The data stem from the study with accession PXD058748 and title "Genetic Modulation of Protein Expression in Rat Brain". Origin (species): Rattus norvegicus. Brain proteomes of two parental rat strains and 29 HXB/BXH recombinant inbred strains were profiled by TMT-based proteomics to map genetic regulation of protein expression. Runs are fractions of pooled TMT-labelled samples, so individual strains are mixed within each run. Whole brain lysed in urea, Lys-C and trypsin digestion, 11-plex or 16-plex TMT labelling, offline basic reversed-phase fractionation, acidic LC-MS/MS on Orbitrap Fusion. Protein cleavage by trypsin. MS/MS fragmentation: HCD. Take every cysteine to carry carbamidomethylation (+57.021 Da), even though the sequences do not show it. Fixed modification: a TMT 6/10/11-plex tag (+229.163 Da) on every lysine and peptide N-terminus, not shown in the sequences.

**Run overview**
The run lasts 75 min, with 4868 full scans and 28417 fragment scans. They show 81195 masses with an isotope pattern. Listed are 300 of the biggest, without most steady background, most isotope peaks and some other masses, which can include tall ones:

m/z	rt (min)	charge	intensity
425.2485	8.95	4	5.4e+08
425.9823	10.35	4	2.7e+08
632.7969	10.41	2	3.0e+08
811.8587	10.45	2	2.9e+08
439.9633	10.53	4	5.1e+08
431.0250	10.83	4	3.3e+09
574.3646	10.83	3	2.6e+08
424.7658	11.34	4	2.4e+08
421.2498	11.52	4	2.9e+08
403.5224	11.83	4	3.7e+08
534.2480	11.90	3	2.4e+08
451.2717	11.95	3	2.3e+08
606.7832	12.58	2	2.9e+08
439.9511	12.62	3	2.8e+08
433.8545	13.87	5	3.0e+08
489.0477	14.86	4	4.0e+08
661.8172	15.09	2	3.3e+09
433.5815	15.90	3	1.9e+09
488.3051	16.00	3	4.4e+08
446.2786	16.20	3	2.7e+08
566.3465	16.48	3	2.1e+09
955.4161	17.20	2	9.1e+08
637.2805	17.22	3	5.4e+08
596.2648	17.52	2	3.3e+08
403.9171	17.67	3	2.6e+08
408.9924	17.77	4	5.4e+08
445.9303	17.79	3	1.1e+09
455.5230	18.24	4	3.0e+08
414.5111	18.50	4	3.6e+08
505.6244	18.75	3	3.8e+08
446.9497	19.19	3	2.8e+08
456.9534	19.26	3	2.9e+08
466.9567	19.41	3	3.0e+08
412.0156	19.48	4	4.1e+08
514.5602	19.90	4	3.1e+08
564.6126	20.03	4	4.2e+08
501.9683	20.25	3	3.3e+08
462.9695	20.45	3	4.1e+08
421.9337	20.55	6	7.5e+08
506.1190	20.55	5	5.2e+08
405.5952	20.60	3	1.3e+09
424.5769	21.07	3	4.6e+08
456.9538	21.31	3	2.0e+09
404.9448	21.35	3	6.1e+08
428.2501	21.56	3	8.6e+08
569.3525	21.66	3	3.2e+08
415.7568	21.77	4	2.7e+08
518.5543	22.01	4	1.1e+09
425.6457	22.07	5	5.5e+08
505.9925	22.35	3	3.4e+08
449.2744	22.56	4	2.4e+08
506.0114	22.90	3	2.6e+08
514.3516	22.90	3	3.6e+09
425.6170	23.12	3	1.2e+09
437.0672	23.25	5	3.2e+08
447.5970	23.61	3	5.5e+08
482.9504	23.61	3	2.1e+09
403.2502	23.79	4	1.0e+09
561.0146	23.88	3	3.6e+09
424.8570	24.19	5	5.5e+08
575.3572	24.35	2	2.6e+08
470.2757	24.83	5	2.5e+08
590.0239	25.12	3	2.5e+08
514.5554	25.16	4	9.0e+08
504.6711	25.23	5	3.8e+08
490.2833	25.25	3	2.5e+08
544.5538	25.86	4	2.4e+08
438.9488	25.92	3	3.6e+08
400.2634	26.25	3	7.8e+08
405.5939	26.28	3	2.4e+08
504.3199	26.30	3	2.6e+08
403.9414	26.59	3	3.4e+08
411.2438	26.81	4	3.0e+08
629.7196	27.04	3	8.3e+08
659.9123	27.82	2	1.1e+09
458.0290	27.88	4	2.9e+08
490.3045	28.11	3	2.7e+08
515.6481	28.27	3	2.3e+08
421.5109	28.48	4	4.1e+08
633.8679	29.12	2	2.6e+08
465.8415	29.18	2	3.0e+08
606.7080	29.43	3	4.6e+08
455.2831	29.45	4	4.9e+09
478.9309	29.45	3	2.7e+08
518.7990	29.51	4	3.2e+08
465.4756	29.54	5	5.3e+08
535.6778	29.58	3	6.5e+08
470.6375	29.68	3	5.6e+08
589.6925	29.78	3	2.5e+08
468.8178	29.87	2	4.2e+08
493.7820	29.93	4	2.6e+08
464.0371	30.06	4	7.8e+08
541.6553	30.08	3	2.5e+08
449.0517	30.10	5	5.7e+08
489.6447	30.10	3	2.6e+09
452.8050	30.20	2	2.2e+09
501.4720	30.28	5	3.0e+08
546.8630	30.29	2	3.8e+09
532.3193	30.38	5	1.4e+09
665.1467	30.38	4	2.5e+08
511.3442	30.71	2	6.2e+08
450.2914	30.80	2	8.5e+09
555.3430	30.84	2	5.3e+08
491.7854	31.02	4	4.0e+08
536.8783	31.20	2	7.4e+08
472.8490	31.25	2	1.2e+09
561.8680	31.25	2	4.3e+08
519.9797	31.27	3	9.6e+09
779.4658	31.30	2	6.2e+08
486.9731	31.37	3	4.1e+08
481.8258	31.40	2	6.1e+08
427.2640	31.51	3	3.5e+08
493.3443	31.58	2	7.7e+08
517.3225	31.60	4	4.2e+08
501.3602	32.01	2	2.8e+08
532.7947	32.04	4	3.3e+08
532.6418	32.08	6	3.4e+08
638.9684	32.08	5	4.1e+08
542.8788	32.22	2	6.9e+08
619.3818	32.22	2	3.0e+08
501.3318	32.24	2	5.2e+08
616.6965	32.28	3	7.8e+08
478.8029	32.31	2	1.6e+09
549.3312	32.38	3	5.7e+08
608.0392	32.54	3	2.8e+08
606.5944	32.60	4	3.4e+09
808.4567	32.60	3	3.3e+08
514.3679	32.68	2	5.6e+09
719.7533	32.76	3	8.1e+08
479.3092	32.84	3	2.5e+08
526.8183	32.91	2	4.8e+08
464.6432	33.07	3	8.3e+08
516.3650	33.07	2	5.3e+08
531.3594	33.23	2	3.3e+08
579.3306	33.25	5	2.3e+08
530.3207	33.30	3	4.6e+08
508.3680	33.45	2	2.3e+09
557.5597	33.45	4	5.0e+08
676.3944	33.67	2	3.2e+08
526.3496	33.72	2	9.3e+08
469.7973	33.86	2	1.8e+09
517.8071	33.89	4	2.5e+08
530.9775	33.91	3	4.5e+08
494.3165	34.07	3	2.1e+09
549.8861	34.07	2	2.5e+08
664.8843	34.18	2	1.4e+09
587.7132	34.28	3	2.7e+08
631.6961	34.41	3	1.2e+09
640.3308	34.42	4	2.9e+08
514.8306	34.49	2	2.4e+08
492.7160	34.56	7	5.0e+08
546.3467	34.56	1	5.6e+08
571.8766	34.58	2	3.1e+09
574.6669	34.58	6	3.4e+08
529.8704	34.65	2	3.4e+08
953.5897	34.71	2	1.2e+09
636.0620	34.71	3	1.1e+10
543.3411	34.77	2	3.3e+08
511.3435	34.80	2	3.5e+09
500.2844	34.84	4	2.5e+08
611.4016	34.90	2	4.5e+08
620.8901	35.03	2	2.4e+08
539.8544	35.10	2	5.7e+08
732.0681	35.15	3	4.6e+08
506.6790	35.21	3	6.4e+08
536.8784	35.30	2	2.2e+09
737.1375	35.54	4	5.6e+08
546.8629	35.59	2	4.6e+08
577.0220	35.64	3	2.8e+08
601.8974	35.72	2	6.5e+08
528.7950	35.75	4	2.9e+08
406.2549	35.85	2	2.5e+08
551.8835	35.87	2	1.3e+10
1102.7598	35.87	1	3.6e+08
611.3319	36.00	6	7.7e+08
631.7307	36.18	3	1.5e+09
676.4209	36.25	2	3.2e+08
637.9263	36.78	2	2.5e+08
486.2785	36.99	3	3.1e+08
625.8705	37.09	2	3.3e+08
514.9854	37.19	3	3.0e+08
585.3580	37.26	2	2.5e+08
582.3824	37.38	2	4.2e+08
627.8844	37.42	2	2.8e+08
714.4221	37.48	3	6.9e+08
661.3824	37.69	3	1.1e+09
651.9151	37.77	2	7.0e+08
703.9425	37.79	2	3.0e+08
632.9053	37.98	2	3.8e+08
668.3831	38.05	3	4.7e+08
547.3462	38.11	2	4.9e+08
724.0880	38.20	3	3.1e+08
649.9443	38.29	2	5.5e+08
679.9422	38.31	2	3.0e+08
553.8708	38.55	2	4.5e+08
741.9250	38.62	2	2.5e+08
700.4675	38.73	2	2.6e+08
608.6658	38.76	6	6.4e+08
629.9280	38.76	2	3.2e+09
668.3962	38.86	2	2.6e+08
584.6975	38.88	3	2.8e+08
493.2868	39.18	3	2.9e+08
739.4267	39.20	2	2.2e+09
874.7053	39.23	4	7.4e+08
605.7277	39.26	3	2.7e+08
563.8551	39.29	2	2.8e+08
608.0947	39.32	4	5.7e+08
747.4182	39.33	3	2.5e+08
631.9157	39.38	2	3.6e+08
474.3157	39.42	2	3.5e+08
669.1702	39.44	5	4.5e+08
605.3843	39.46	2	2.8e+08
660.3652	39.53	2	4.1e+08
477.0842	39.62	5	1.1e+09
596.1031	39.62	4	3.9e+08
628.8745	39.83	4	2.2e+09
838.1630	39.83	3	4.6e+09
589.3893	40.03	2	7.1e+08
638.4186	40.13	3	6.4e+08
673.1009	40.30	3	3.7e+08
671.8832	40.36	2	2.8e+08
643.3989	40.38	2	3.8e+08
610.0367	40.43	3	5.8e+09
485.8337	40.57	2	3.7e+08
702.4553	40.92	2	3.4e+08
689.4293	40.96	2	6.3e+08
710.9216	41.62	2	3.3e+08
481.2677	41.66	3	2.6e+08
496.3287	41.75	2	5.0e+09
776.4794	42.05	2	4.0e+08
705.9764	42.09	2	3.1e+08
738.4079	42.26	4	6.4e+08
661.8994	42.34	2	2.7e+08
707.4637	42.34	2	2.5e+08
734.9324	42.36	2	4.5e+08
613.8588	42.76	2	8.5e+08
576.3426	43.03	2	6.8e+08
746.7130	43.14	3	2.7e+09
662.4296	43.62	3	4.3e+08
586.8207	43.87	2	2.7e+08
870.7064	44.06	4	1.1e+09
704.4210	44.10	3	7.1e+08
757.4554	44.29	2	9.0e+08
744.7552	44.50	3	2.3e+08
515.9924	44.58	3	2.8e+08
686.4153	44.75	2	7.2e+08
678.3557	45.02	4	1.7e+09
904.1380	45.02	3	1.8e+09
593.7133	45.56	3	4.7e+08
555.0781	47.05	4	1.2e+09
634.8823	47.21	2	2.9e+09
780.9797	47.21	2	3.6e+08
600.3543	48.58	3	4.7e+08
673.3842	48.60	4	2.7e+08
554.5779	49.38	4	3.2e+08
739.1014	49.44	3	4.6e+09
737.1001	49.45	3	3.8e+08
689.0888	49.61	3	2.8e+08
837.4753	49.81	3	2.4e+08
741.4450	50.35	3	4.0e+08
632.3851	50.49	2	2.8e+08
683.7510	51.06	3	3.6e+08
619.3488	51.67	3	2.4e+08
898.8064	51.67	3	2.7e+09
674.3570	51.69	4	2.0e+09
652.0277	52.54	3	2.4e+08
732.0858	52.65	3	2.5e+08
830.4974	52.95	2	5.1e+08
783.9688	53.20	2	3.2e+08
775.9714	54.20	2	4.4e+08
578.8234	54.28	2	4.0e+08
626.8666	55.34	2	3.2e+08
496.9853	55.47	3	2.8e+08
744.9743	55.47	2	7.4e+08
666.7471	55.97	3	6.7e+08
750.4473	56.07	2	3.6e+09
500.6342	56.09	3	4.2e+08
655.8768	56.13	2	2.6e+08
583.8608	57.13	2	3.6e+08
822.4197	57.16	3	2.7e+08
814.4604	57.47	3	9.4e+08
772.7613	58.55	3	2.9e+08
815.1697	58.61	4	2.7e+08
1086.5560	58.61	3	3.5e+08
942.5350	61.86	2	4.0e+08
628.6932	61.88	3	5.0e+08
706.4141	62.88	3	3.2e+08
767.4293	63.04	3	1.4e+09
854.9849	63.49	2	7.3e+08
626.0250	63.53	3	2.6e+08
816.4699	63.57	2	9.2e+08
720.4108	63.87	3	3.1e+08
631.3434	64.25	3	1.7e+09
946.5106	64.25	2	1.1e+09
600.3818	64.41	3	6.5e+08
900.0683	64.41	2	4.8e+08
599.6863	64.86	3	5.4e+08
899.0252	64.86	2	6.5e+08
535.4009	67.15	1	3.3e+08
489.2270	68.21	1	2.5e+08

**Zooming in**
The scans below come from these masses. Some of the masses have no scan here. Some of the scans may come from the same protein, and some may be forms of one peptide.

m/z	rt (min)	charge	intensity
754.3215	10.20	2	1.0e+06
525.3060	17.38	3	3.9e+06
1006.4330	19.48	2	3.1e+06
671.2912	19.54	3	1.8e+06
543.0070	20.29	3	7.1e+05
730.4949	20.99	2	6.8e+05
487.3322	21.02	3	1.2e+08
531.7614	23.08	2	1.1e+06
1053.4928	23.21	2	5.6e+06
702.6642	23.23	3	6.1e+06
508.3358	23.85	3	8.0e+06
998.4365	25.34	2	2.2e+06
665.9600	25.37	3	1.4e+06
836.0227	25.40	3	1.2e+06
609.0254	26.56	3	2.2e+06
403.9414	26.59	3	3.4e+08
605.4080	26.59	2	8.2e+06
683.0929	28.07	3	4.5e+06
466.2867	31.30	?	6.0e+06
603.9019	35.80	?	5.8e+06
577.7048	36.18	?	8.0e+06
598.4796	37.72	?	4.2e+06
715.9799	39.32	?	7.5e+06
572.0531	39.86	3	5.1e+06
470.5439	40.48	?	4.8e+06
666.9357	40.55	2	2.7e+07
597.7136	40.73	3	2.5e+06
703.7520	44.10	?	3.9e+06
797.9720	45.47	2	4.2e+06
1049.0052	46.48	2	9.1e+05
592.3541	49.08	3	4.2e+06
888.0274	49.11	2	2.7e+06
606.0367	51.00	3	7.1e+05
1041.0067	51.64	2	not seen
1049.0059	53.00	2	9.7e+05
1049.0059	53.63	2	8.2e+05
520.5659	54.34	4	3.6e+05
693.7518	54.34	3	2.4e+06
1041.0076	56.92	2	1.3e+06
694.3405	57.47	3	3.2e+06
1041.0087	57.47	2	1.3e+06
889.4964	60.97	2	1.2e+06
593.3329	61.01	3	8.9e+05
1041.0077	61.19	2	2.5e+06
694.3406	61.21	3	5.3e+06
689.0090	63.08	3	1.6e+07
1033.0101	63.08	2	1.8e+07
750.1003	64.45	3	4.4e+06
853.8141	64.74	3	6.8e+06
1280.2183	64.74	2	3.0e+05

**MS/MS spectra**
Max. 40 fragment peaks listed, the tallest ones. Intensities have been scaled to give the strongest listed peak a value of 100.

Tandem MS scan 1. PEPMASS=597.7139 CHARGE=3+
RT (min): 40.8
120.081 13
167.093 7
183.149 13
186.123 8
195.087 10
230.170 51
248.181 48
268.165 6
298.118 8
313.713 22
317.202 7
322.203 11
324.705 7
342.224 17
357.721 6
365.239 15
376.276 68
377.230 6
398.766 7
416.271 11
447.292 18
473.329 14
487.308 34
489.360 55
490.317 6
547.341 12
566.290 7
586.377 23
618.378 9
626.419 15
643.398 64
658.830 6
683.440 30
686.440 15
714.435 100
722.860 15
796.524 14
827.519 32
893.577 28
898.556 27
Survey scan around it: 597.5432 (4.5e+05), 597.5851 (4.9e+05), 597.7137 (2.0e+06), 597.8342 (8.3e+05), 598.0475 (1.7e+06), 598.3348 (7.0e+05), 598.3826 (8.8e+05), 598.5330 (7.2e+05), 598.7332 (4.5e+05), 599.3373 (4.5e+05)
First choice: SVAVGALAPLGHLK - 99%
Ions assigned:
376.276 y1
489.360 y2
626.419 y3
313.713 y3++
683.440 y4
342.224 y4++
796.524 y5
398.766 y5++
893.577 y6
447.292 y6++
317.202 b1
416.271 b2
487.308 b3
586.377 b4
643.398 b5
714.435 b6
827.519 b7
898.556 b8
686.440 a6
167.093 int. GH-CO
195.087 int. GH
268.165 int. PLG
230.170 whole tag

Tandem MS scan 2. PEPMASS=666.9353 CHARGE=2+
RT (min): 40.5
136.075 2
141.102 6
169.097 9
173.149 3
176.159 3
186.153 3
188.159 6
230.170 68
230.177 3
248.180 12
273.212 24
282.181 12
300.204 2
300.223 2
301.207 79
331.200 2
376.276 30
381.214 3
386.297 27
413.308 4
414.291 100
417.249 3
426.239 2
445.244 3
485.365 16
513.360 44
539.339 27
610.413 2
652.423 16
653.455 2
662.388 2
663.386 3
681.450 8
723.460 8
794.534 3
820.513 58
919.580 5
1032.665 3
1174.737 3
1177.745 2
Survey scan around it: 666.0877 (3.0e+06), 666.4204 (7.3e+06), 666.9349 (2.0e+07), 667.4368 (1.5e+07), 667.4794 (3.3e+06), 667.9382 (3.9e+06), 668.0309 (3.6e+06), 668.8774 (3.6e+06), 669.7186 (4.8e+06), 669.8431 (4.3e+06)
First choice: ALVPALYK - 99%
Ions assigned:
376.276 y1
539.339 y2
652.423 y3
723.460 y4
820.513 y5
919.580 y6
1032.665 y7
301.207 b1
414.291 b2
513.360 b3
610.413 b4
681.450 b5
794.534 b6
273.212 a1
386.297 a2
485.365 a3
653.455 a5
141.102 int. PA-CO
169.097 int. PA
282.181 int. PAL
445.244 int. PALY
136.075 imm Y
230.170 whole tag

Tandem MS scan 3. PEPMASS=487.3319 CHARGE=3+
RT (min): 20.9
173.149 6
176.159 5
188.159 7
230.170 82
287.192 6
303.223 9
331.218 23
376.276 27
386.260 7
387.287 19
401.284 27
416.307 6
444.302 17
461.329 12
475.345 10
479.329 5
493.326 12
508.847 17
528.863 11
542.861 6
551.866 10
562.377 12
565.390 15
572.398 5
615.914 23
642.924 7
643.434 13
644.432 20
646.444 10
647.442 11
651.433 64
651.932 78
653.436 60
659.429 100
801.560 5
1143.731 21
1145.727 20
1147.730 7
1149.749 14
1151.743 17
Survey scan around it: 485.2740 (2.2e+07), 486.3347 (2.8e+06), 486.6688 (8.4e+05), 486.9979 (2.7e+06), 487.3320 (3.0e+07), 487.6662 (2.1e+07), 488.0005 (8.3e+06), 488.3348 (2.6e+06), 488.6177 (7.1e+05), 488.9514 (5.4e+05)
First choice: TLKPSVK - 99%
Ions assigned:
376.276 y1
475.345 y2
562.377 y3
659.429 y4
508.847 y5++
565.390 y6++
331.218 b1
444.302 b2
801.560 b3
401.284 b3++
493.326 b5++
542.861 b6++
303.223 a1
416.307 a2
230.170 whole tag

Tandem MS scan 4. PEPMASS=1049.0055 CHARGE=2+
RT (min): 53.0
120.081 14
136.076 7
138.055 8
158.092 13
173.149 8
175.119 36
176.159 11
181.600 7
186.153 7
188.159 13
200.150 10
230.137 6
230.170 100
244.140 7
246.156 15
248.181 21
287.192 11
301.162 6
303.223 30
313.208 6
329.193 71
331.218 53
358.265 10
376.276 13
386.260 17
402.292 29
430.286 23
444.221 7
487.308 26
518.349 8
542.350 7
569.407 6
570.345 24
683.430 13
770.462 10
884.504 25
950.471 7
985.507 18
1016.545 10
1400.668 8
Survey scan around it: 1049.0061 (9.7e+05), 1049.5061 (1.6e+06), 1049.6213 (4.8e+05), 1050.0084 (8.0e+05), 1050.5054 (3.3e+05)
First choice: TVGM[Oxidation]LSNM[Oxidation]ISFYDMAR - 65%; else TVGMLSNM[Oxidation]ISFYDM[Oxidation]AR - 10%; else TVGM[Oxidation]LSNMISFYDM[Oxidation]AR - 10%
Ions assigned, assuming the first:
175.119 y1
246.156 y2
331.218 b1
430.286 b2
487.308 b3
158.092 y1-NH3
570.345 b4-CH4SO
683.430 b5-CH4SO
770.462 b6-CH4SO
884.504 b7-CH4SO
303.223 a1
402.292 a2
120.081 imm F
136.076 imm Y
230.170 whole tag

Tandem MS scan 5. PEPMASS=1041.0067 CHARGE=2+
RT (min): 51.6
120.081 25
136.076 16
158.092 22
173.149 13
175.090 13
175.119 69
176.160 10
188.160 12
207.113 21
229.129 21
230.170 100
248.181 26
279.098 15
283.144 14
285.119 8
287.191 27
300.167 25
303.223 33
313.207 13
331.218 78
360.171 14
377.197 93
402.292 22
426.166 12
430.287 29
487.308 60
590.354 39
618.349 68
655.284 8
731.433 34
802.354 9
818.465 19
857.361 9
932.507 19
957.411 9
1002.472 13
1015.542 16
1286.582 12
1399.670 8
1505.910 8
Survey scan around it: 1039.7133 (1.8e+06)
First choice: TVGMLSNM[Oxidation]ISFYDMAR - 99%
Ions assigned:
175.119 y1
377.197 y3
655.284 y5
802.354 y6
1002.472 y8
331.218 b1
430.287 b2
487.308 b3
618.349 b4
731.433 b5
818.465 b6
932.507 b7
158.092 y1-NH3
229.129 y2-NH3
360.171 y3-NH3
1286.582 y11-CH4SO
1399.670 y12-CH4SO
1015.542 b8-CH4SO
303.223 a1
402.292 a2
590.354 a4
279.098 int. YD
426.166 int. FYD
120.081 imm F
136.076 imm Y
230.170 whole tag

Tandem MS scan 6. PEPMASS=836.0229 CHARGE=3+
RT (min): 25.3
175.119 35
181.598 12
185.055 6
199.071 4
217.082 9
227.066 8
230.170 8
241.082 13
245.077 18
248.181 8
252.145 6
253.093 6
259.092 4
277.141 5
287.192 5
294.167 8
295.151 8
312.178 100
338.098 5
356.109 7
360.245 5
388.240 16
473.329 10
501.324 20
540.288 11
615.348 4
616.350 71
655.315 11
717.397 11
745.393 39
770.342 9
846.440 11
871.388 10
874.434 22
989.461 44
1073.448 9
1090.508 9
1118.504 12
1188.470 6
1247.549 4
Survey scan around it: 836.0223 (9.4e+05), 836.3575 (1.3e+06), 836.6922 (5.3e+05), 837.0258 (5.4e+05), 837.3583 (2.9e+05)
First choice: GTLDEEDEEADSDTDDIDHR - 99%
Ions assigned:
175.119 y1
312.178 y2
540.288 y4
655.315 y5
770.342 y6
871.388 y7
1073.448 y9
1188.470 y10
287.192 b1
388.240 b2
501.324 b3
616.350 b4
745.393 b5
874.434 b6
989.461 b7
1118.504 b8
1247.549 b9
294.167 y2-H2O
295.151 y2-NH3
360.245 a2
473.329 a3
717.397 a5
846.440 a6
1090.508 a8
199.071 int. DT-H2O
217.082 int. DT
227.066 int. DE-H2O
241.082 int. EE-H2O
245.077 int. DE
253.093 int. DH
259.092 int. EE
230.170 whole tag

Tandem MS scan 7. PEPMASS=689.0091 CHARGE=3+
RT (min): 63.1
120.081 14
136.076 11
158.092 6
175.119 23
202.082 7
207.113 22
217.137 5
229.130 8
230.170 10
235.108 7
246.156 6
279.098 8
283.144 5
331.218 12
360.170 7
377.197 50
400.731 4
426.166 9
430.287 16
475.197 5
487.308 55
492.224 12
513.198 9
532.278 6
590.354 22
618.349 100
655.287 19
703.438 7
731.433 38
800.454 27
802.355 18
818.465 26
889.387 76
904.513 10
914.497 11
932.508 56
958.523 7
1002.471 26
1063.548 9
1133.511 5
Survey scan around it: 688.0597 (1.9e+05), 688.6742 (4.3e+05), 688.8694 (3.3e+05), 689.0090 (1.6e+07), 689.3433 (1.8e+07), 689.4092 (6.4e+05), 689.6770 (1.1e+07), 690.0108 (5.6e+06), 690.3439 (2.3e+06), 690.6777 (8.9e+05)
Against scan 5, this peptide measures about 15.99 Da lighter. The peaks in common include scan 5's b5, b6, b7, y1, y3, y5, y6 and y8.
First choice: TVGMLSNMISFYDMAR - 99%
Ions assigned:
175.119 y1
246.156 y2
377.197 y3
492.224 y4
655.287 y5
802.355 y6
889.387 y7
1002.471 y8
1133.511 y9
331.218 b1
430.287 b2
487.308 b3
618.349 b4
731.433 b5
818.465 b6
932.508 b7
1063.548 b8
158.092 y1-NH3
229.130 y2-NH3
360.170 y3-NH3
475.197 y4-NH3
800.454 b6-H2O
914.497 b7-H2O
590.354 a4
703.438 a5
904.513 a7
202.082 int. SN
207.113 int. SF-CO
235.108 int. SF
279.098 int. YD
426.166 int. FYD
513.198 int. SFYD
120.081 imm F
136.076 imm Y
230.170 whole tag

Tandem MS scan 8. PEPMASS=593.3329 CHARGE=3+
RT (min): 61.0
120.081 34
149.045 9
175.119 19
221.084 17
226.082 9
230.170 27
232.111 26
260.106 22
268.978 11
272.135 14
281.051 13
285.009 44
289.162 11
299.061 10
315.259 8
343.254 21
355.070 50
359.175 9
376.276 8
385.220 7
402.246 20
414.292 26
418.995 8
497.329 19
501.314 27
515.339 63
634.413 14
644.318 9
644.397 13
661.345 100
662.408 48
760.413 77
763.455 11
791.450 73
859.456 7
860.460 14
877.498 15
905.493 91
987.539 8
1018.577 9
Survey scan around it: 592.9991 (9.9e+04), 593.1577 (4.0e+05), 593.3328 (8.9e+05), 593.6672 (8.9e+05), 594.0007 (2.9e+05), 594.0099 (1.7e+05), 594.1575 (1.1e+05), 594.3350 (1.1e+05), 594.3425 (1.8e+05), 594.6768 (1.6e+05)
First choice: IATFENIVCVLNR - 99%
Ions assigned:
175.119 y1
289.162 y2
402.246 y3
501.314 y4
661.345 y5
760.413 y6
987.539 y8
343.254 b1
414.292 b2
515.339 b3
662.408 b4
791.450 b5
905.493 b6
1018.577 b7
272.135 y2-NH3
385.220 y3-NH3
644.318 y5-NH3
497.329 b3-H2O
644.397 b4-H2O
315.259 a1
634.413 a4
763.455 a5
877.498 a6
232.111 int. VC-CO
260.106 int. VC
359.175 int. VCV
120.081 imm F
230.170 whole tag

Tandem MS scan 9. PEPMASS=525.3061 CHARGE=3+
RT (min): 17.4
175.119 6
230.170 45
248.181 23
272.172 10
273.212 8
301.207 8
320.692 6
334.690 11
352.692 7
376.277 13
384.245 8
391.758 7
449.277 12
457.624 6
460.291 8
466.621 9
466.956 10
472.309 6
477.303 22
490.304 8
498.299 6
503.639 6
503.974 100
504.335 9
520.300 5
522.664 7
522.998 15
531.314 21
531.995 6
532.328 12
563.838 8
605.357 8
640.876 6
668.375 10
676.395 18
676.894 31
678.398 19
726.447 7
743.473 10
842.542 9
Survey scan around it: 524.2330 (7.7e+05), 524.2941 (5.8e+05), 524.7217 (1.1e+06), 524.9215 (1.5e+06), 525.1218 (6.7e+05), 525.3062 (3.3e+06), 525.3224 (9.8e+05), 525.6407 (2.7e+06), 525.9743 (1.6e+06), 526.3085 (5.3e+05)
First choice: AM[Oxidation]FHVNKPR - 90%
Ions assigned:
175.119 y1
272.172 y2
743.473 y4
842.542 y5
490.304 y6++
563.838 y7++
301.207 b1
726.447 y4-NH3
384.245 b2-CH4SO
531.314 b3-CH4SO
668.375 b4-CH4SO
273.212 a1
503.974 prec-CH4SO+++
230.170 whole tag

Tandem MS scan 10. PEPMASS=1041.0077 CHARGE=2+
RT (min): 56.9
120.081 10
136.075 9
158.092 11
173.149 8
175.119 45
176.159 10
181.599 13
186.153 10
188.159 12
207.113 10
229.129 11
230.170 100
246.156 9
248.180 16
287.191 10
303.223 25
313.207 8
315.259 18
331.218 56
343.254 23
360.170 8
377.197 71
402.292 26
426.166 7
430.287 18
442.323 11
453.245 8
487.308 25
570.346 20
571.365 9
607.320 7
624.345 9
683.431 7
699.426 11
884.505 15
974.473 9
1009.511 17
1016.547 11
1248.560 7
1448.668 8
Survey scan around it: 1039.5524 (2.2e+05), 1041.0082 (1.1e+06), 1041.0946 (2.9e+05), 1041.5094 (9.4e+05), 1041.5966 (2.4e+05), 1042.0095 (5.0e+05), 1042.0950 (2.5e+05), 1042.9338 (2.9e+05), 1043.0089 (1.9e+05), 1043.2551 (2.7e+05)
First choice: TVGMLSNM[Oxidation]ISFYDMAR - 45%; else TVGM[Oxidation]LSNMISFYDMAR - 45%
Ions assigned, assuming the first:
175.119 y1
246.156 y2
377.197 y3
331.218 b1
430.287 b2
487.308 b3
158.092 y1-NH3
229.129 y2-NH3
360.170 y3-NH3
303.223 a1
402.292 a2
426.166 int. FYD
120.081 imm F
136.075 imm Y
230.170 whole tag

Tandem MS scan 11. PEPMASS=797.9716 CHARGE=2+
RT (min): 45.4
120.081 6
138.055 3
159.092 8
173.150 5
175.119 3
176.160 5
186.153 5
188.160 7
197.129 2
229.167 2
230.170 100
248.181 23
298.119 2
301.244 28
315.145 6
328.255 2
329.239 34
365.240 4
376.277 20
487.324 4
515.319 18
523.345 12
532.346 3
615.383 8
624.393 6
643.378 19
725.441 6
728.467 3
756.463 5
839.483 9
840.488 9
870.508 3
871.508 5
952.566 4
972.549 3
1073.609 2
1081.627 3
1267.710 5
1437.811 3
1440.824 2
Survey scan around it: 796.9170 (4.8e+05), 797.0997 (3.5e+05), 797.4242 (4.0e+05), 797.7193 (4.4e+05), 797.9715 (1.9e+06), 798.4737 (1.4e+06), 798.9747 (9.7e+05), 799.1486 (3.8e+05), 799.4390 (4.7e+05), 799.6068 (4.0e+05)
First choice: VWQINTTFK - 99%
Ions assigned:
376.277 y1
523.345 y2
624.393 y3
725.441 y4
839.483 y5
952.566 y6
329.239 b1
515.319 b2
643.378 b3
756.463 b4
870.508 b5
301.244 a1
487.324 a2
615.383 a3
728.467 a4
315.145 int. WQ
120.081 imm F
159.092 imm W
230.170 whole tag
840.488 y5 M+1

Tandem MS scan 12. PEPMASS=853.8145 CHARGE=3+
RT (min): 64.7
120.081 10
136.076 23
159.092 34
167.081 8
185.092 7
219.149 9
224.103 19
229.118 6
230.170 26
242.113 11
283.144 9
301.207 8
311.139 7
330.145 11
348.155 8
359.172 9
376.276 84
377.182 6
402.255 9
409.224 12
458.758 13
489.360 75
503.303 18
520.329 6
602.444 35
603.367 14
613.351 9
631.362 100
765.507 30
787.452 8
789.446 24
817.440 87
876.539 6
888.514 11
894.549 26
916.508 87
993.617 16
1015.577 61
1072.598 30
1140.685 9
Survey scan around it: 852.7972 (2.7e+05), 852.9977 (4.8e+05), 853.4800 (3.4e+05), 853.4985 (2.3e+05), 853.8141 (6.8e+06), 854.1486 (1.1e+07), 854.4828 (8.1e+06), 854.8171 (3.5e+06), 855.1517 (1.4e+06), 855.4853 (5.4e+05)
First choice: ATTQWVVGPSYFVEYLIK - 99%
Ions assigned:
376.276 y1
489.360 y2
602.444 y3
765.507 y4
894.549 y5
993.617 y6
1140.685 y7
301.207 b1
402.255 b2
503.303 b3
631.362 b4
817.440 b5
916.508 b6
1015.577 b7
1072.598 b8
876.539 y5-H2O
613.351 b4-H2O
603.367 a4
789.446 a5
888.514 a6
167.081 int. PS-H2O
185.092 int. PS
224.103 int. GPS-H2O
229.118 int. VE
242.113 int. GPS
283.144 int. YF-CO
311.139 int. YF
330.145 int. PSY-H2O
348.155 int. PSY
120.081 imm F
136.076 imm Y
159.092 imm W
230.170 whole tag

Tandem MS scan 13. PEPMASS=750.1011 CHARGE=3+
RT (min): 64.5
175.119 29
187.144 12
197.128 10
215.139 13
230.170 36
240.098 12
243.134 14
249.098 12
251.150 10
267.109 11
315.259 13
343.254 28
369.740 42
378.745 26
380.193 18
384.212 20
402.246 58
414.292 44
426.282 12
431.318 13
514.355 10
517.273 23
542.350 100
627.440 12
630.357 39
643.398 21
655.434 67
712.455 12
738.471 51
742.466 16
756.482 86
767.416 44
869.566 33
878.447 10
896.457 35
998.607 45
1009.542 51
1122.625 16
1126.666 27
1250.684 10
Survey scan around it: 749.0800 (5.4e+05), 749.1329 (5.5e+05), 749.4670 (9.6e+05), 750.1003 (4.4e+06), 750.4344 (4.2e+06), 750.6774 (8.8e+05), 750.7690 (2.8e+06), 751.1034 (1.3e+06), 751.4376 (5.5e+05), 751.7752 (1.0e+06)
First choice: LAQLTLEQILEHLDNLR - 99%
Ions assigned:
175.119 y1
402.246 y3
517.273 y4
630.357 y5
767.416 y6
384.212 y6++
896.457 y7
1009.542 y8
1122.625 y9
1250.684 y10
343.254 b1
414.292 b2
542.350 b3
655.434 b4
756.482 b5
869.566 b6
998.607 b7
1126.666 b8
878.447 y7-H2O
738.471 b5-H2O
315.259 a1
514.355 a3
627.440 a4
187.144 int. LT-CO
197.128 int. LT-H2O
215.139 int. LT
243.134 int. LE
249.098 int. EH-H2O
251.150 int. HL
267.109 int. EH
380.193 int. LEH
230.170 whole tag

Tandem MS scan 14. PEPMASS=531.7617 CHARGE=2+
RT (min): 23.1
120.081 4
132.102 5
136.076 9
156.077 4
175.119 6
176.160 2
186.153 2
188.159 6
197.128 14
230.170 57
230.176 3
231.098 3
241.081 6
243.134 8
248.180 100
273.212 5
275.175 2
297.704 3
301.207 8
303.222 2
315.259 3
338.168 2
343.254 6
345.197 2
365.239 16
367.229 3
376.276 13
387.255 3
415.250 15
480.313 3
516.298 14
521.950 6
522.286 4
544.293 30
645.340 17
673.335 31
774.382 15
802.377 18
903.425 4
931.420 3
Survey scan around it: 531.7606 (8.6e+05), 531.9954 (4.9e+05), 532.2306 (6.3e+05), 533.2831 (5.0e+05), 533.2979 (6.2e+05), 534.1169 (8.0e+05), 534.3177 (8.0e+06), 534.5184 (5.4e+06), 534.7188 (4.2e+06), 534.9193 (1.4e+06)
First choice: ANEEEEI - 98%
Ions assigned:
132.102 y1
301.207 b1
415.250 b2
544.293 b3
673.335 b4
802.377 b5
931.420 b6
243.134 y2-H2O
273.212 a1
387.255 a2
516.298 a3
645.340 a4
774.382 a5
903.425 a6
230.170 whole tag

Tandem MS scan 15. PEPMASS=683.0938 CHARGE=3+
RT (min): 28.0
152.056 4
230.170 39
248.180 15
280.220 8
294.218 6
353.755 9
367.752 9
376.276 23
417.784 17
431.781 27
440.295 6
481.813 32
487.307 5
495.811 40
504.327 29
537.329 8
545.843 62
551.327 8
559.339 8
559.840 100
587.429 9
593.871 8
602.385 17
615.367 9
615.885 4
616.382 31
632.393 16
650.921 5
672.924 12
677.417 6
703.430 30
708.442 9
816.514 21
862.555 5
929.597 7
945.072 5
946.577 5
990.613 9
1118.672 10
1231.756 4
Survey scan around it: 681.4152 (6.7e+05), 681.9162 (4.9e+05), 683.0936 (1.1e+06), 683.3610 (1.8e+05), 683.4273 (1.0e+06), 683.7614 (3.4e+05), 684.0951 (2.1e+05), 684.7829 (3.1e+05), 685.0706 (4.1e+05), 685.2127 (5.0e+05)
First choice: KFQQQILAQQK - 99%
Ions assigned:
376.276 y1
632.393 y3
703.430 y4
816.514 y5
929.597 y6
587.429 b1
294.218 b1++
367.752 b2++
862.555 b3
431.781 b3++
990.613 b4
495.811 b4++
1118.672 b5
559.840 b5++
1231.756 b6
616.382 b6++
672.924 b7++
708.442 b8++
487.307 y2-NH3
615.367 y3-NH3
551.327 b5-NH3++
677.417 prec-NH3+++
230.170 whole tag

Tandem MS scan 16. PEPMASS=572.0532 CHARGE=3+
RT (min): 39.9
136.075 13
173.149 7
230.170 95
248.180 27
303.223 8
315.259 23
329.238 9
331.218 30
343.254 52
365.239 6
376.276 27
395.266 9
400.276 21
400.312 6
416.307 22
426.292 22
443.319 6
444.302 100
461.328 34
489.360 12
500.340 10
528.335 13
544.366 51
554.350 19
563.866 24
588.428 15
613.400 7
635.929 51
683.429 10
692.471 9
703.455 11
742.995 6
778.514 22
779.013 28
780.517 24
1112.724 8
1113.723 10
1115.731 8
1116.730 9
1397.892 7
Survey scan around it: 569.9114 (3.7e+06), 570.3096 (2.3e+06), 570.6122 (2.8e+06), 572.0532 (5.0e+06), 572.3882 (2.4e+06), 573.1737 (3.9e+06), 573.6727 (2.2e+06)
First choice: TIPLKDVLK - 99%
Ions assigned:
376.276 y1
489.360 y2
588.428 y3
703.455 y4
635.929 y7++
692.471 y8++
331.218 b1
444.302 b2
563.866 b6++
613.400 b7++
426.292 b2-H2O
303.223 a1
416.307 a2
683.429 int. PLKD
230.170 whole tag

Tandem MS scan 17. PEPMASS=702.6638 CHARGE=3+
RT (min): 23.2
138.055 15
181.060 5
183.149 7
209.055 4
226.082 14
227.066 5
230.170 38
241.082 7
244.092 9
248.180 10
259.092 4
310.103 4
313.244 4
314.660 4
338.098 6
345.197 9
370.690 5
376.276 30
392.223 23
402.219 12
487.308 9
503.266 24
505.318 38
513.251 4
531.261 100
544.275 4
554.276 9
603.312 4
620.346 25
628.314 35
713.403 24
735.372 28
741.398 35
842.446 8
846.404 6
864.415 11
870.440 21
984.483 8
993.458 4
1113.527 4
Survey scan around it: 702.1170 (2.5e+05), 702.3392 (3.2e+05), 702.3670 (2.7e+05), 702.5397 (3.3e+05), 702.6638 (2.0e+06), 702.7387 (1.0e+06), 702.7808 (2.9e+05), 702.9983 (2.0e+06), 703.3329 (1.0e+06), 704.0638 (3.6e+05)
First choice: DGEPIENEEEDDEK - 99%
Ions assigned:
376.276 y1
505.318 y2
620.346 y3
735.372 y4
864.415 y5
993.458 y6
345.197 b1
402.219 b2
531.261 b3
628.314 b4
741.398 b5
870.440 b6
984.483 b7
1113.527 b8
487.308 y2-H2O
846.404 y5-H2O
513.251 b3-H2O
503.266 a3
713.403 a5
842.446 a6
226.082 int. EN-H2O
241.082 int. EE-H2O
244.092 int. EN
259.092 int. EE
230.170 whole tag

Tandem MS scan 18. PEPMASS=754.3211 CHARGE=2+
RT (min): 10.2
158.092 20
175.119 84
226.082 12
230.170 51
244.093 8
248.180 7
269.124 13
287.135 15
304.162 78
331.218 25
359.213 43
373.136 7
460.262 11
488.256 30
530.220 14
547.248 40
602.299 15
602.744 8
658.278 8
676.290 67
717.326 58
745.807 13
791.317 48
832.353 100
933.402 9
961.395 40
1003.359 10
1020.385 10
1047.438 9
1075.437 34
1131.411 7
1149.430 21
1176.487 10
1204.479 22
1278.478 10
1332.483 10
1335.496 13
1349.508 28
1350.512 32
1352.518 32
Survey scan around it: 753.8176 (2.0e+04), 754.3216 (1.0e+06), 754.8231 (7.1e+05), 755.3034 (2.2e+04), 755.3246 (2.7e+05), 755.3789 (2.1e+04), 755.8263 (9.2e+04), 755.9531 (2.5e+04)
First choice: EENDDENEER - 99%
Ions assigned:
175.119 y1
304.162 y2
547.248 y4
676.290 y5
791.317 y6
1020.385 y8
1149.430 y9
359.213 b1
488.256 b2
602.299 b3
717.326 b4
832.353 b5
961.395 b6
1075.437 b7
1204.479 b8
158.092 y1-NH3
287.135 y2-NH3
530.220 y4-NH3
658.278 y5-H2O
1003.359 y8-NH3
1131.411 y9-H2O
331.218 a1
460.262 a2
933.402 a6
1047.438 a7
1176.487 a8
745.807 prec-NH3++
226.082 int. EN-H2O
244.093 int. EN
373.136 int. ENE
230.170 whole tag

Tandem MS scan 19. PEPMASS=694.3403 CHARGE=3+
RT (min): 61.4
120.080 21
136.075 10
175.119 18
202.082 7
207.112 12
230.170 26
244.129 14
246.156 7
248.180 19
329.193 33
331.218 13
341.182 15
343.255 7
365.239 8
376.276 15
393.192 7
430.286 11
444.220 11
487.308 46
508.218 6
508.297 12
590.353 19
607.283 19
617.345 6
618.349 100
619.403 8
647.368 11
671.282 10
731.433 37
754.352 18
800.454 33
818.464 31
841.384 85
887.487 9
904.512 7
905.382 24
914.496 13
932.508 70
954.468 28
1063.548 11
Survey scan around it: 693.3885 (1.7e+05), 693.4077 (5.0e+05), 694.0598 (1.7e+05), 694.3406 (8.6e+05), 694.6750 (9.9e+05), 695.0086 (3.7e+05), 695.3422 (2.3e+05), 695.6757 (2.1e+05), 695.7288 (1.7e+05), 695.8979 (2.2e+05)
The same neutral mass as scan 5, in a different charge state, but 10 min later. A modification may sit on another residue here, which would move the fragments between the two sites. Recurring here: scan 5's b1, b2, b3, b4, b5, b6, b7 and y1.
First choice: TVGMLSNMISFYDM[Oxidation]AR - 99%
Ions assigned:
175.119 y1
246.156 y2
393.192 y3
508.218 y4
671.282 y5
905.382 y7
331.218 b1
430.286 b2
487.308 b3
618.349 b4
731.433 b5
818.464 b6
932.508 b7
1063.548 b8
329.193 y3-CH4SO
444.220 y4-CH4SO
607.283 y5-CH4SO
754.352 y6-CH4SO
841.384 y7-CH4SO
954.468 y8-CH4SO
800.454 b6-H2O
914.496 b7-H2O
590.353 a4
904.512 a7
202.082 int. SN
120.080 imm F
136.075 imm Y
230.170 whole tag

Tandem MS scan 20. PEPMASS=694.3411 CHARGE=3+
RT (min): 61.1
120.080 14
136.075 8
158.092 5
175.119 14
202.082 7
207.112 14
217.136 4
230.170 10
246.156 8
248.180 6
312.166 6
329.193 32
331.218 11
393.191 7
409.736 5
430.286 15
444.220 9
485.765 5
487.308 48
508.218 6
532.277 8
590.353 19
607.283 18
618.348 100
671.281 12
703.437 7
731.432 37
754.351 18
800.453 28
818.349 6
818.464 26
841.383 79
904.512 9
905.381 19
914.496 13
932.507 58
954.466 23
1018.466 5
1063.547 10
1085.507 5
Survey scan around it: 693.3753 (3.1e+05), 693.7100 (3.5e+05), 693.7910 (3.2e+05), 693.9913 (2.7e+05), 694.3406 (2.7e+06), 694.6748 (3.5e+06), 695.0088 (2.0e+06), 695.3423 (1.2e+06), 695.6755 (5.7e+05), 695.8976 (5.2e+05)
The same precursor as scan 19 and at about the same time. The peaks in common include scan 19's b7, b8, y1, y2, y3, y4, y5 and y7.
First choice: TVGMLSNMISFYDM[Oxidation]AR - 99%
Ions assigned:
175.119 y1
246.156 y2
393.191 y3
508.218 y4
671.281 y5
818.349 y6
905.381 y7
1018.466 y8
331.218 b1
430.286 b2
487.308 b3
618.348 b4
731.432 b5
818.464 b6
932.507 b7
1063.547 b8
158.092 y1-NH3
329.193 y3-CH4SO
444.220 y4-CH4SO
607.283 y5-CH4SO
754.351 y6-CH4SO
841.383 y7-CH4SO
954.466 y8-CH4SO
1085.507 y9-CH4SO
800.453 b6-H2O
914.496 b7-H2O
590.353 a4
703.437 a5
904.512 a7
202.082 int. SN
120.080 imm F
136.075 imm Y
230.170 whole tag

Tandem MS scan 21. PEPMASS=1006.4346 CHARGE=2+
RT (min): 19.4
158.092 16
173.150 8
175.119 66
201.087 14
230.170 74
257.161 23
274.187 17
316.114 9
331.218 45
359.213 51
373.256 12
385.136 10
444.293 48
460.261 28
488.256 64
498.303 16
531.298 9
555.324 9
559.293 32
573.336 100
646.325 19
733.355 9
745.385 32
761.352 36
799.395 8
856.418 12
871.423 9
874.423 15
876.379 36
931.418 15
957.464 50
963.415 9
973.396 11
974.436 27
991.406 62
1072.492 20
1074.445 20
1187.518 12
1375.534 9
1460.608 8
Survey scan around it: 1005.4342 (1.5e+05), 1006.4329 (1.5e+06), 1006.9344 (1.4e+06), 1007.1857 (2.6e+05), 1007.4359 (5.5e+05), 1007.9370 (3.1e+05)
First choice: EEASDDDM[Oxidation]EGDEAVVR - 99%
Ions assigned:
175.119 y1
274.187 y2
373.256 y3
444.293 y4
573.336 y5
745.385 y7
874.423 y8
359.213 b1
488.256 b2
559.293 b3
646.325 b4
761.352 b5
876.379 b6
991.406 b7
158.092 y1-NH3
257.161 y2-NH3
555.324 y5-H2O
856.418 y8-H2O
957.464 y9-CH4SO
1072.492 y10-CH4SO
1187.518 y11-CH4SO
1460.608 y14-CH4SO
973.396 b7-H2O
1074.445 b8-CH4SO
1375.534 b11-CH4SO
331.218 a1
460.261 a2
531.298 a3
733.355 a5
963.415 a7
974.436 prec-CH4SO++
201.087 int. EA
316.114 int. DEA
230.170 whole tag

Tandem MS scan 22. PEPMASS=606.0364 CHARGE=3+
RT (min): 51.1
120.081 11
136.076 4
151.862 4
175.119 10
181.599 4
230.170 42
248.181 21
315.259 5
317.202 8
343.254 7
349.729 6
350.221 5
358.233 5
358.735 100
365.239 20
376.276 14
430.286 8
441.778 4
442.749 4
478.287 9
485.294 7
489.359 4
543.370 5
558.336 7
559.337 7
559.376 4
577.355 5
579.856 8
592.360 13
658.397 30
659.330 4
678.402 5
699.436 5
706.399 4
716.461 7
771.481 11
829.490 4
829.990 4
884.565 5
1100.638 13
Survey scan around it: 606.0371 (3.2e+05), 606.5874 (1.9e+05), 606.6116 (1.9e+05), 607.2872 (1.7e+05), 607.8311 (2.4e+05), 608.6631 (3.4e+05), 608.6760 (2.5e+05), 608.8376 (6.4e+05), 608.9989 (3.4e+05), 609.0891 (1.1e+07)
First choice: SLLDILTDPSKR - 99%
Ions assigned:
175.119 y1
716.461 y4
358.735 y4++
579.856 y8++
317.202 b1
430.286 b2
543.370 b3
658.397 b4
771.481 b5
884.565 b6
1100.638 b8
699.436 y4-NH3
349.729 y4-H2O++
350.221 y4-NH3++
230.170 whole tag

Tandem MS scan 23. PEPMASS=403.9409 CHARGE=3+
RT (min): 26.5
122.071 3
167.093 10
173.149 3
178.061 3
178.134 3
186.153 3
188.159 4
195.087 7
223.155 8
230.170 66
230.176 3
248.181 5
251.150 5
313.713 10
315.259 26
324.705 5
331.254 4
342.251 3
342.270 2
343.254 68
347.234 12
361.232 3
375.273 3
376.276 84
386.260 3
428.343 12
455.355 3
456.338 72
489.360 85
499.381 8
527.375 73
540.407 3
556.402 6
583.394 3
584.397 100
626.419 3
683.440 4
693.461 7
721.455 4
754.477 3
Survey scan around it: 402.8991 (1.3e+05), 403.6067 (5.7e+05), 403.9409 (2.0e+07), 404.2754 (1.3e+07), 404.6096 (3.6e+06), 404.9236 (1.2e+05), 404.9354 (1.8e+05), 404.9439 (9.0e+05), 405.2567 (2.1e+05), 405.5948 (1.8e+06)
First choice: LLAGHLK - 99%
Ions assigned:
376.276 y1
489.360 y2
626.419 y3
313.713 y3++
683.440 y4
754.477 y5
343.254 b1
456.338 b2
527.375 b3
584.397 b4
721.455 b5
361.232 b5++
315.259 a1
428.343 a2
499.381 a3
556.402 a4
693.461 a5
167.093 int. GH-CO
195.087 int. GH
223.155 int. HL-CO
251.150 int. HL
230.170 whole tag

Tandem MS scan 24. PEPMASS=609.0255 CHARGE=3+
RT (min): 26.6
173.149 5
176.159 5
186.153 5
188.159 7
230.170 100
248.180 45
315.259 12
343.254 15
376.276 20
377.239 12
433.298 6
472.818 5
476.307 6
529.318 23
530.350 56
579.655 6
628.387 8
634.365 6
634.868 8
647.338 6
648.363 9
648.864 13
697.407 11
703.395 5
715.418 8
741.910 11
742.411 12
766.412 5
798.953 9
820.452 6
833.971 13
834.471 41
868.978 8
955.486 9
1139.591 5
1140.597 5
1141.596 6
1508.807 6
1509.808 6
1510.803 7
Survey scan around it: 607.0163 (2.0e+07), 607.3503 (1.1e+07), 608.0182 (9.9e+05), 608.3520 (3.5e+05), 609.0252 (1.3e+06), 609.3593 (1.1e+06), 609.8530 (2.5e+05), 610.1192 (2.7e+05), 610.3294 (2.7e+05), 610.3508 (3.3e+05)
First choice: LGCSFSGKPGK - 99%
Ions assigned:
376.276 y1
433.298 y2
530.350 y3
472.818 y5++
741.910 y10++
343.254 b1
647.338 b4
648.363 b8++
315.259 a1
230.170 whole tag
648.864 b8++ M+1
742.411 y10++ M+1

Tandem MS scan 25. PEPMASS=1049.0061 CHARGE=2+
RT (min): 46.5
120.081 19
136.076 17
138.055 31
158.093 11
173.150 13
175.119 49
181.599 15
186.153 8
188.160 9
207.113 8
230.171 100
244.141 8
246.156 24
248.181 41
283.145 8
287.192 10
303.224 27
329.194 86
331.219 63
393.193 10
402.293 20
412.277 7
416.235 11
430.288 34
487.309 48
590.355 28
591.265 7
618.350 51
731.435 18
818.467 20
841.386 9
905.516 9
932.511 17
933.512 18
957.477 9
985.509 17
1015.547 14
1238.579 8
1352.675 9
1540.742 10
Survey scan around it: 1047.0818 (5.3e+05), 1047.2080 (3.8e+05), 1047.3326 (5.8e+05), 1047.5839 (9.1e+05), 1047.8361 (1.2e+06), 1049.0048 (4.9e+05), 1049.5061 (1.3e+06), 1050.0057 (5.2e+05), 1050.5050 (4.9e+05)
Relative to scan 20, the neutral mass is about 16.00 Da heavier. The peaks in common include scan 20's b3, b4, b5, b6, b7, y1, y2 and y3.
First choice: TVGMLSNM[Oxidation]ISFYDM[Oxidation]AR - 99%
Ions assigned:
175.119 y1
246.156 y2
393.193 y3
331.219 b1
430.288 b2
487.309 b3
618.350 b4
731.435 b5
818.467 b6
932.511 b7
158.093 y1-NH3
329.194 y3-CH4SO
841.386 y7-CH4SO
412.277 b2-H2O
1015.547 b8-CH4SO
303.224 a1
402.293 a2
590.355 a4
120.081 imm F
136.076 imm Y
230.171 whole tag
933.512 b7 M+1

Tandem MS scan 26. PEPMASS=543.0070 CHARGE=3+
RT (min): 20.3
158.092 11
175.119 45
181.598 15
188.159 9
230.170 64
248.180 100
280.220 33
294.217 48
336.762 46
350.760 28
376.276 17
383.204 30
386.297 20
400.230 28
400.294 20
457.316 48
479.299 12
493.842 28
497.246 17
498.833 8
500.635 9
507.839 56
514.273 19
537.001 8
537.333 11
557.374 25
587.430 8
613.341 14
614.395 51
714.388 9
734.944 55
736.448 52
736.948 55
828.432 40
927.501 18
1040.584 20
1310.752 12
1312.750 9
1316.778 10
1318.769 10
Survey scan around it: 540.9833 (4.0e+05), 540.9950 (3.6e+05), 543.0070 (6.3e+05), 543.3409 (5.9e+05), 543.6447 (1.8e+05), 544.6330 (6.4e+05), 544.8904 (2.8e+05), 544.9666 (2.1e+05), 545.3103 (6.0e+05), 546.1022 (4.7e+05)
First choice: KLVNTVNPGAR - 99%
Ions assigned:
175.119 y1
400.230 y4
514.273 y5
613.341 y6
714.388 y7
828.432 y8
927.501 y9
1040.584 y10
587.430 b1
294.217 b1++
350.760 b2++
400.294 b3++
457.316 b4++
507.839 b5++
557.374 b6++
614.395 b7++
158.092 y1-NH3
383.204 y4-NH3
497.246 y5-NH3
498.833 b5-H2O++
537.001 prec-H2O+++
537.333 prec-NH3+++
230.170 whole tag

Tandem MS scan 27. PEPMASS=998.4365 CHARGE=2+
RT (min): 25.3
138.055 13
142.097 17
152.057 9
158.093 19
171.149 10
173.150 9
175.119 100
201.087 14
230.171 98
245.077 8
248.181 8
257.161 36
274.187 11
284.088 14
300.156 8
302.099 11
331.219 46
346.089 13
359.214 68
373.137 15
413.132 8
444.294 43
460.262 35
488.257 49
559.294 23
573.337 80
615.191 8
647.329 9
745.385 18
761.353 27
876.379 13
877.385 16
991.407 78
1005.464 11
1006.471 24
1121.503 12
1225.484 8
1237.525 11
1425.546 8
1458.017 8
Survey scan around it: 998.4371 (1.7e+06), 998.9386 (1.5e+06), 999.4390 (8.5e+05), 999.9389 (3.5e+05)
Compared with scan 21, the neutral mass is about 16.00 Da lighter. The peaks in common include that scan's b5, b6, b7, y1, y2, y4, y5 and y7.
First choice: EEASDDDMEGDEAVVR - 99%
Ions assigned:
175.119 y1
274.187 y2
444.294 y4
573.337 y5
745.385 y7
1005.464 y9
359.214 b1
488.257 b2
559.294 b3
761.353 b5
876.379 b6
991.407 b7
158.093 y1-NH3
257.161 y2-NH3
331.219 a1
460.262 a2
201.087 int. EA
245.077 int. DE
284.088 int. EGD-H2O
300.156 int. EAV
302.099 int. EGD
346.089 int. DDD
373.137 int. GDEA
230.171 whole tag

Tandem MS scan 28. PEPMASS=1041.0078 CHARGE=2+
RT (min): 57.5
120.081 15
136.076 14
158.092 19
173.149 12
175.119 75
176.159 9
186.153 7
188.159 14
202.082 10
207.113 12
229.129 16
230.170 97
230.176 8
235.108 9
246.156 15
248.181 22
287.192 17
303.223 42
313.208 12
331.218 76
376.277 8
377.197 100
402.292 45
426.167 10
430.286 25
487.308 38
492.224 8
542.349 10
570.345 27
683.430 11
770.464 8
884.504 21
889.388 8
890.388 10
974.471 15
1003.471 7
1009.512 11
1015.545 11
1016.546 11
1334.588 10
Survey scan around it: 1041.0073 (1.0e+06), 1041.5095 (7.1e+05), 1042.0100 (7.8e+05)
The same neutral mass as scan 20, at another charge, but 4 min earlier. A modification may sit on another residue here, which would move the fragments between the two sites. The peaks in common include scan 20's b1, b2, b3, y1 and y2.
First choice: TVGM[Oxidation]LSNMISFYDMAR - 90%; else TVGMLSNM[Oxidation]ISFYDMAR - 5%
Ions assigned, assuming the first:
175.119 y1
246.156 y2
377.197 y3
492.224 y4
889.388 y7
1334.588 y11
331.218 b1
430.286 b2
487.308 b3
158.092 y1-NH3
229.129 y2-NH3
570.345 b4-CH4SO
683.430 b5-CH4SO
770.464 b6-CH4SO
884.504 b7-CH4SO
1015.545 b8-CH4SO
303.223 a1
402.292 a2
202.082 int. SN
207.113 int. SF-CO
235.108 int. SF
426.167 int. FYD
120.081 imm F
136.076 imm Y
230.170 whole tag
1016.546 b8-CH4SO M+1

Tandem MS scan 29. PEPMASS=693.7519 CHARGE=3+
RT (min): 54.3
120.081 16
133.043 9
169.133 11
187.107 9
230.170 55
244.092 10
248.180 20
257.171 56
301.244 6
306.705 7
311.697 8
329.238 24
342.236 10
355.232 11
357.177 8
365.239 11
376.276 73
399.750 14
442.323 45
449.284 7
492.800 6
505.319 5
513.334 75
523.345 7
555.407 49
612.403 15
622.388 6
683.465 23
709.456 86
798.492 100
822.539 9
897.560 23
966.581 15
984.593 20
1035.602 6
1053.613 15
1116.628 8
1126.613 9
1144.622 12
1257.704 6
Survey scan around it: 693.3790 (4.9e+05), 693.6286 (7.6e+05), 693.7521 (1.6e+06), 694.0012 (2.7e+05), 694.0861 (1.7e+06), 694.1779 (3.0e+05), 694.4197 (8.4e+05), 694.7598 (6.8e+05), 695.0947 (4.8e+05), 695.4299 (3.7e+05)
First choice: VIIQDVSCLLPVHK - 99%
Ions assigned:
376.276 y1
513.334 y2
257.171 y2++
612.403 y3
306.705 y3++
709.456 y4
355.232 y4++
822.539 y5
329.238 b1
442.323 b2
555.407 b3
683.465 b4
798.492 b5
897.560 b6
984.593 b7
1144.622 b8
1257.704 b9
966.581 b7-H2O
1126.613 b8-H2O
301.244 a1
1116.628 a8
187.107 int. VS
244.092 int. QD
357.177 int. IQD
133.043 imm C(cam)
230.170 whole tag

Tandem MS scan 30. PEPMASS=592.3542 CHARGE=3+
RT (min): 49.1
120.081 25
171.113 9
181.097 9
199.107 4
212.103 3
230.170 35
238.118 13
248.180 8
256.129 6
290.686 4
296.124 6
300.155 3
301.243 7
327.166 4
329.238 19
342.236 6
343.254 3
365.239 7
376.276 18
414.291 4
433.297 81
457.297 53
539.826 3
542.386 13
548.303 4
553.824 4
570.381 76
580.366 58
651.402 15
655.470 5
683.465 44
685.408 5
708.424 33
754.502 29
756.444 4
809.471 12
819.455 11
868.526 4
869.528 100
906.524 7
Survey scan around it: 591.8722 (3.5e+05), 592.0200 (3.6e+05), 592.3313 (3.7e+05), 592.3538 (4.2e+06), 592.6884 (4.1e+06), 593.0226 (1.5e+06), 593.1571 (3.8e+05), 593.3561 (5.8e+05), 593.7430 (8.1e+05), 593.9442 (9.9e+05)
First choice: VQLLADPTGAFGK - 99%
Ions assigned:
376.276 y1
433.297 y2
580.366 y3
290.686 y3++
651.402 y4
708.424 y5
809.471 y6
906.524 y7
329.238 b1
457.297 b2
570.381 b3
683.465 b4
754.502 b5
869.528 b6
301.243 a1
542.386 a3
655.470 a4
171.113 int. PT-CO
181.097 int. PT-H2O
199.107 int. PT
238.118 int. PTG-H2O
256.129 int. PTG
300.155 int. LAD
327.166 int. PTGA
120.081 imm F
230.170 whole tag

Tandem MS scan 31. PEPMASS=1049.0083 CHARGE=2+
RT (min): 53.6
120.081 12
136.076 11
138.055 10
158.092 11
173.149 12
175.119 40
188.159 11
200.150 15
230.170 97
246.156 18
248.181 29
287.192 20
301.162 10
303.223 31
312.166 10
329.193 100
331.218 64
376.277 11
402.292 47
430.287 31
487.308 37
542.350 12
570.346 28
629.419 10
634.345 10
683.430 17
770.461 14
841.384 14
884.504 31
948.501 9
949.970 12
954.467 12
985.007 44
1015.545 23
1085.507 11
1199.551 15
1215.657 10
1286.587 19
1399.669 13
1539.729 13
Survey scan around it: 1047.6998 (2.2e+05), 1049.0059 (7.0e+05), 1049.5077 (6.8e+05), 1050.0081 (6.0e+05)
The same precursor as scan 25, but 7 min later. A modification may sit on another residue here, which would move the fragments between the two sites. Recurring here: scan 25's b1, b2, b3, y1 and y2.
First choice: TVGM[Oxidation]LSNM[Oxidation]ISFYDMAR - 70%; else TVGM[Oxidation]LSNMISFYDM[Oxidation]AR - 15%
Ions assigned, assuming the first:
175.119 y1
246.156 y2
331.218 b1
430.287 b2
487.308 b3
634.345 b4
948.501 b7
158.092 y1-NH3
1085.507 y9-CH4SO
1199.551 y10-CH4SO
1286.587 y11-CH4SO
1399.669 y12-CH4SO
570.346 b4-CH4SO
683.430 b5-CH4SO
770.461 b6-CH4SO
884.504 b7-CH4SO
303.223 a1
402.292 a2
120.081 imm F
136.076 imm Y
230.170 whole tag

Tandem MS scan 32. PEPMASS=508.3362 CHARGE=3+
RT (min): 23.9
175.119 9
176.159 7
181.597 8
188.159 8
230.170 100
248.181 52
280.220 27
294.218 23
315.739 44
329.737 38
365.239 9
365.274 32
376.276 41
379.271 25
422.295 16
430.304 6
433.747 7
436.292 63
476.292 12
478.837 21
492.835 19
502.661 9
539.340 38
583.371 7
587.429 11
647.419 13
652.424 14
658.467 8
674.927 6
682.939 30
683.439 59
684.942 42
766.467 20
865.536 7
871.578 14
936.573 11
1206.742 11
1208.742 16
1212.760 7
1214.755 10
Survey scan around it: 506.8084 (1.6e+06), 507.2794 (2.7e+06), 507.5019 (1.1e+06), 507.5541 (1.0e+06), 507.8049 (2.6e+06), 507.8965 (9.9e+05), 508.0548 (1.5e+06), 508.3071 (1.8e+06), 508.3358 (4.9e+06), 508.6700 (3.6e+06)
First choice: KAVNLYK - 99%
Ions assigned:
376.276 y1
539.340 y2
652.424 y3
766.467 y4
865.536 y5
936.573 y6
587.429 b1
294.218 b1++
658.467 b2
329.737 b2++
379.271 b3++
871.578 b4
436.292 b4++
492.835 b5++
502.661 prec-NH3+++
230.170 whole tag

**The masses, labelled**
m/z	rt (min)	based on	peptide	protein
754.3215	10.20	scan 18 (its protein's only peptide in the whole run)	EENDDENEER	Ppwd1 (rests on one peptide)
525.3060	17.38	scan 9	AM[Oxidation]FHVNKPR	Fetub
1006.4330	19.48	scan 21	EEASDDDM[Oxidation]EGDEAVVR	Snrnp200
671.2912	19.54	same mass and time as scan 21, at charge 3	EEASDDDM[Oxidation]EGDEAVVR	Snrnp200
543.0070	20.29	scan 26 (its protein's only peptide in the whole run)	KLVNTVNPGAR	Upf1 (rests on one peptide)
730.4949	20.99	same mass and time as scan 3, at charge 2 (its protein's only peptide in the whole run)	TLKPSVK	Srr (rests on one peptide)
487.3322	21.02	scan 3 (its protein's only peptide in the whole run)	TLKPSVK	Srr (rests on one peptide)
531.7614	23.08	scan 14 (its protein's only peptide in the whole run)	ANEEEEI	Smyd5 (rests on one peptide)
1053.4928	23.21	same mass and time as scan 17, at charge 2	DGEPIENEEEDDEK	Ncam1
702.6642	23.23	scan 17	DGEPIENEEEDDEK	Ncam1
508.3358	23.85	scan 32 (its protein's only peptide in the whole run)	KAVNLYK	Sat2 (rests on one peptide)
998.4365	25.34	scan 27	EEASDDDMEGDEAVVR	Snrnp200
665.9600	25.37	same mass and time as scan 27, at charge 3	EEASDDDMEGDEAVVR	Snrnp200
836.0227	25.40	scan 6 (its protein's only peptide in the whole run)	GTLDEEDEEADSDTDDIDHR	Gpn1 (rests on one peptide)
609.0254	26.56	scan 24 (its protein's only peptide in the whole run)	LGCSFSGKPGK	Caly (rests on one peptide)
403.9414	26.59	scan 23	LLAGHLK	Aprt
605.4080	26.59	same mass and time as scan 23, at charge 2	LLAGHLK	Aprt
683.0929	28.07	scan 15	KFQQQILAQQK	Taok3
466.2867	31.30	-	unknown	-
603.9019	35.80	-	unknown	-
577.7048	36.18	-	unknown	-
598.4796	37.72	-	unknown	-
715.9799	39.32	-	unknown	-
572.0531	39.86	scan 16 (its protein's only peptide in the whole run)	TIPLKDVLK	Plekha2 (rests on one peptide)
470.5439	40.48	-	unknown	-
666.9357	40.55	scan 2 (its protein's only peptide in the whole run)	ALVPALYK	Hycc2 (rests on one peptide)
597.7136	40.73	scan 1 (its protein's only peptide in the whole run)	SVAVGALAPLGHLK	Islr (rests on one peptide)
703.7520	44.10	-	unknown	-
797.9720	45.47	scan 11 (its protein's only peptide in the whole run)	VWQINTTFK	Thumpd3 (rests on one peptide)
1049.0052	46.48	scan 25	TVGMLSNM[Oxidation]ISFYDM[Oxidation]AR	Atp6v1a
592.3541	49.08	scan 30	VQLLADPTGAFGK	Prdx5
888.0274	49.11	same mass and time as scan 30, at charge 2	VQLLADPTGAFGK	Prdx5
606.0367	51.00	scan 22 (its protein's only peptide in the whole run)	SLLDILTDPSKR	Med15 (rests on one peptide)
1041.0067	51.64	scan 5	TVGMLSNM[Oxidation]ISFYDMAR	Atp6v1a
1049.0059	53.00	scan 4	TVGM[Oxidation]LSNM[Oxidation]ISFYDMAR (site uncertain)	Atp6v1a
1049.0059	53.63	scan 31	TVGM[Oxidation]LSNM[Oxidation]ISFYDMAR (site uncertain)	Atp6v1a
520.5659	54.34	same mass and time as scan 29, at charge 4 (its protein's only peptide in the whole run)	VIIQDVSCLLPVHK	Wdr59 (rests on one peptide)
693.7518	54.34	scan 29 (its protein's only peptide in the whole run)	VIIQDVSCLLPVHK	Wdr59 (rests on one peptide)
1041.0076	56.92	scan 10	TVGMLSNM[Oxidation]ISFYDMAR (site uncertain)	Atp6v1a
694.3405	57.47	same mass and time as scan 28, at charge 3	TVGM[Oxidation]LSNMISFYDMAR (site uncertain)	Atp6v1a
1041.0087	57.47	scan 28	TVGM[Oxidation]LSNMISFYDMAR (site uncertain)	Atp6v1a
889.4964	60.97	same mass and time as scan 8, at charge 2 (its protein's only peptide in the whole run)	IATFENIVCVLNR	Traf2 (rests on one peptide)
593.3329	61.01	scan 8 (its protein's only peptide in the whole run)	IATFENIVCVLNR	Traf2 (rests on one peptide)
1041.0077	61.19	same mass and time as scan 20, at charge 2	TVGMLSNMISFYDM[Oxidation]AR	Atp6v1a
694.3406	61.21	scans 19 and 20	TVGMLSNMISFYDM[Oxidation]AR	Atp6v1a
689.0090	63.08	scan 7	TVGMLSNMISFYDMAR	Atp6v1a
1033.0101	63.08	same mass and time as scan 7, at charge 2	TVGMLSNMISFYDMAR	Atp6v1a
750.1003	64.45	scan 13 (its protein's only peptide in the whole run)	LAQLTLEQILEHLDNLR	Ints3 (rests on one peptide)
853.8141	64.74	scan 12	ATTQWVVGPSYFVEYLIK	Fetub
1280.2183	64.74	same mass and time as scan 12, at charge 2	ATTQWVVGPSYFVEYLIK	Fetub

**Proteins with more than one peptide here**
- Scans 9 and 12: 2 peptides of Fetuin-B (Fetub, Q9QX79). These scans cover residues 122-130 and 196-213 of its 378 residues.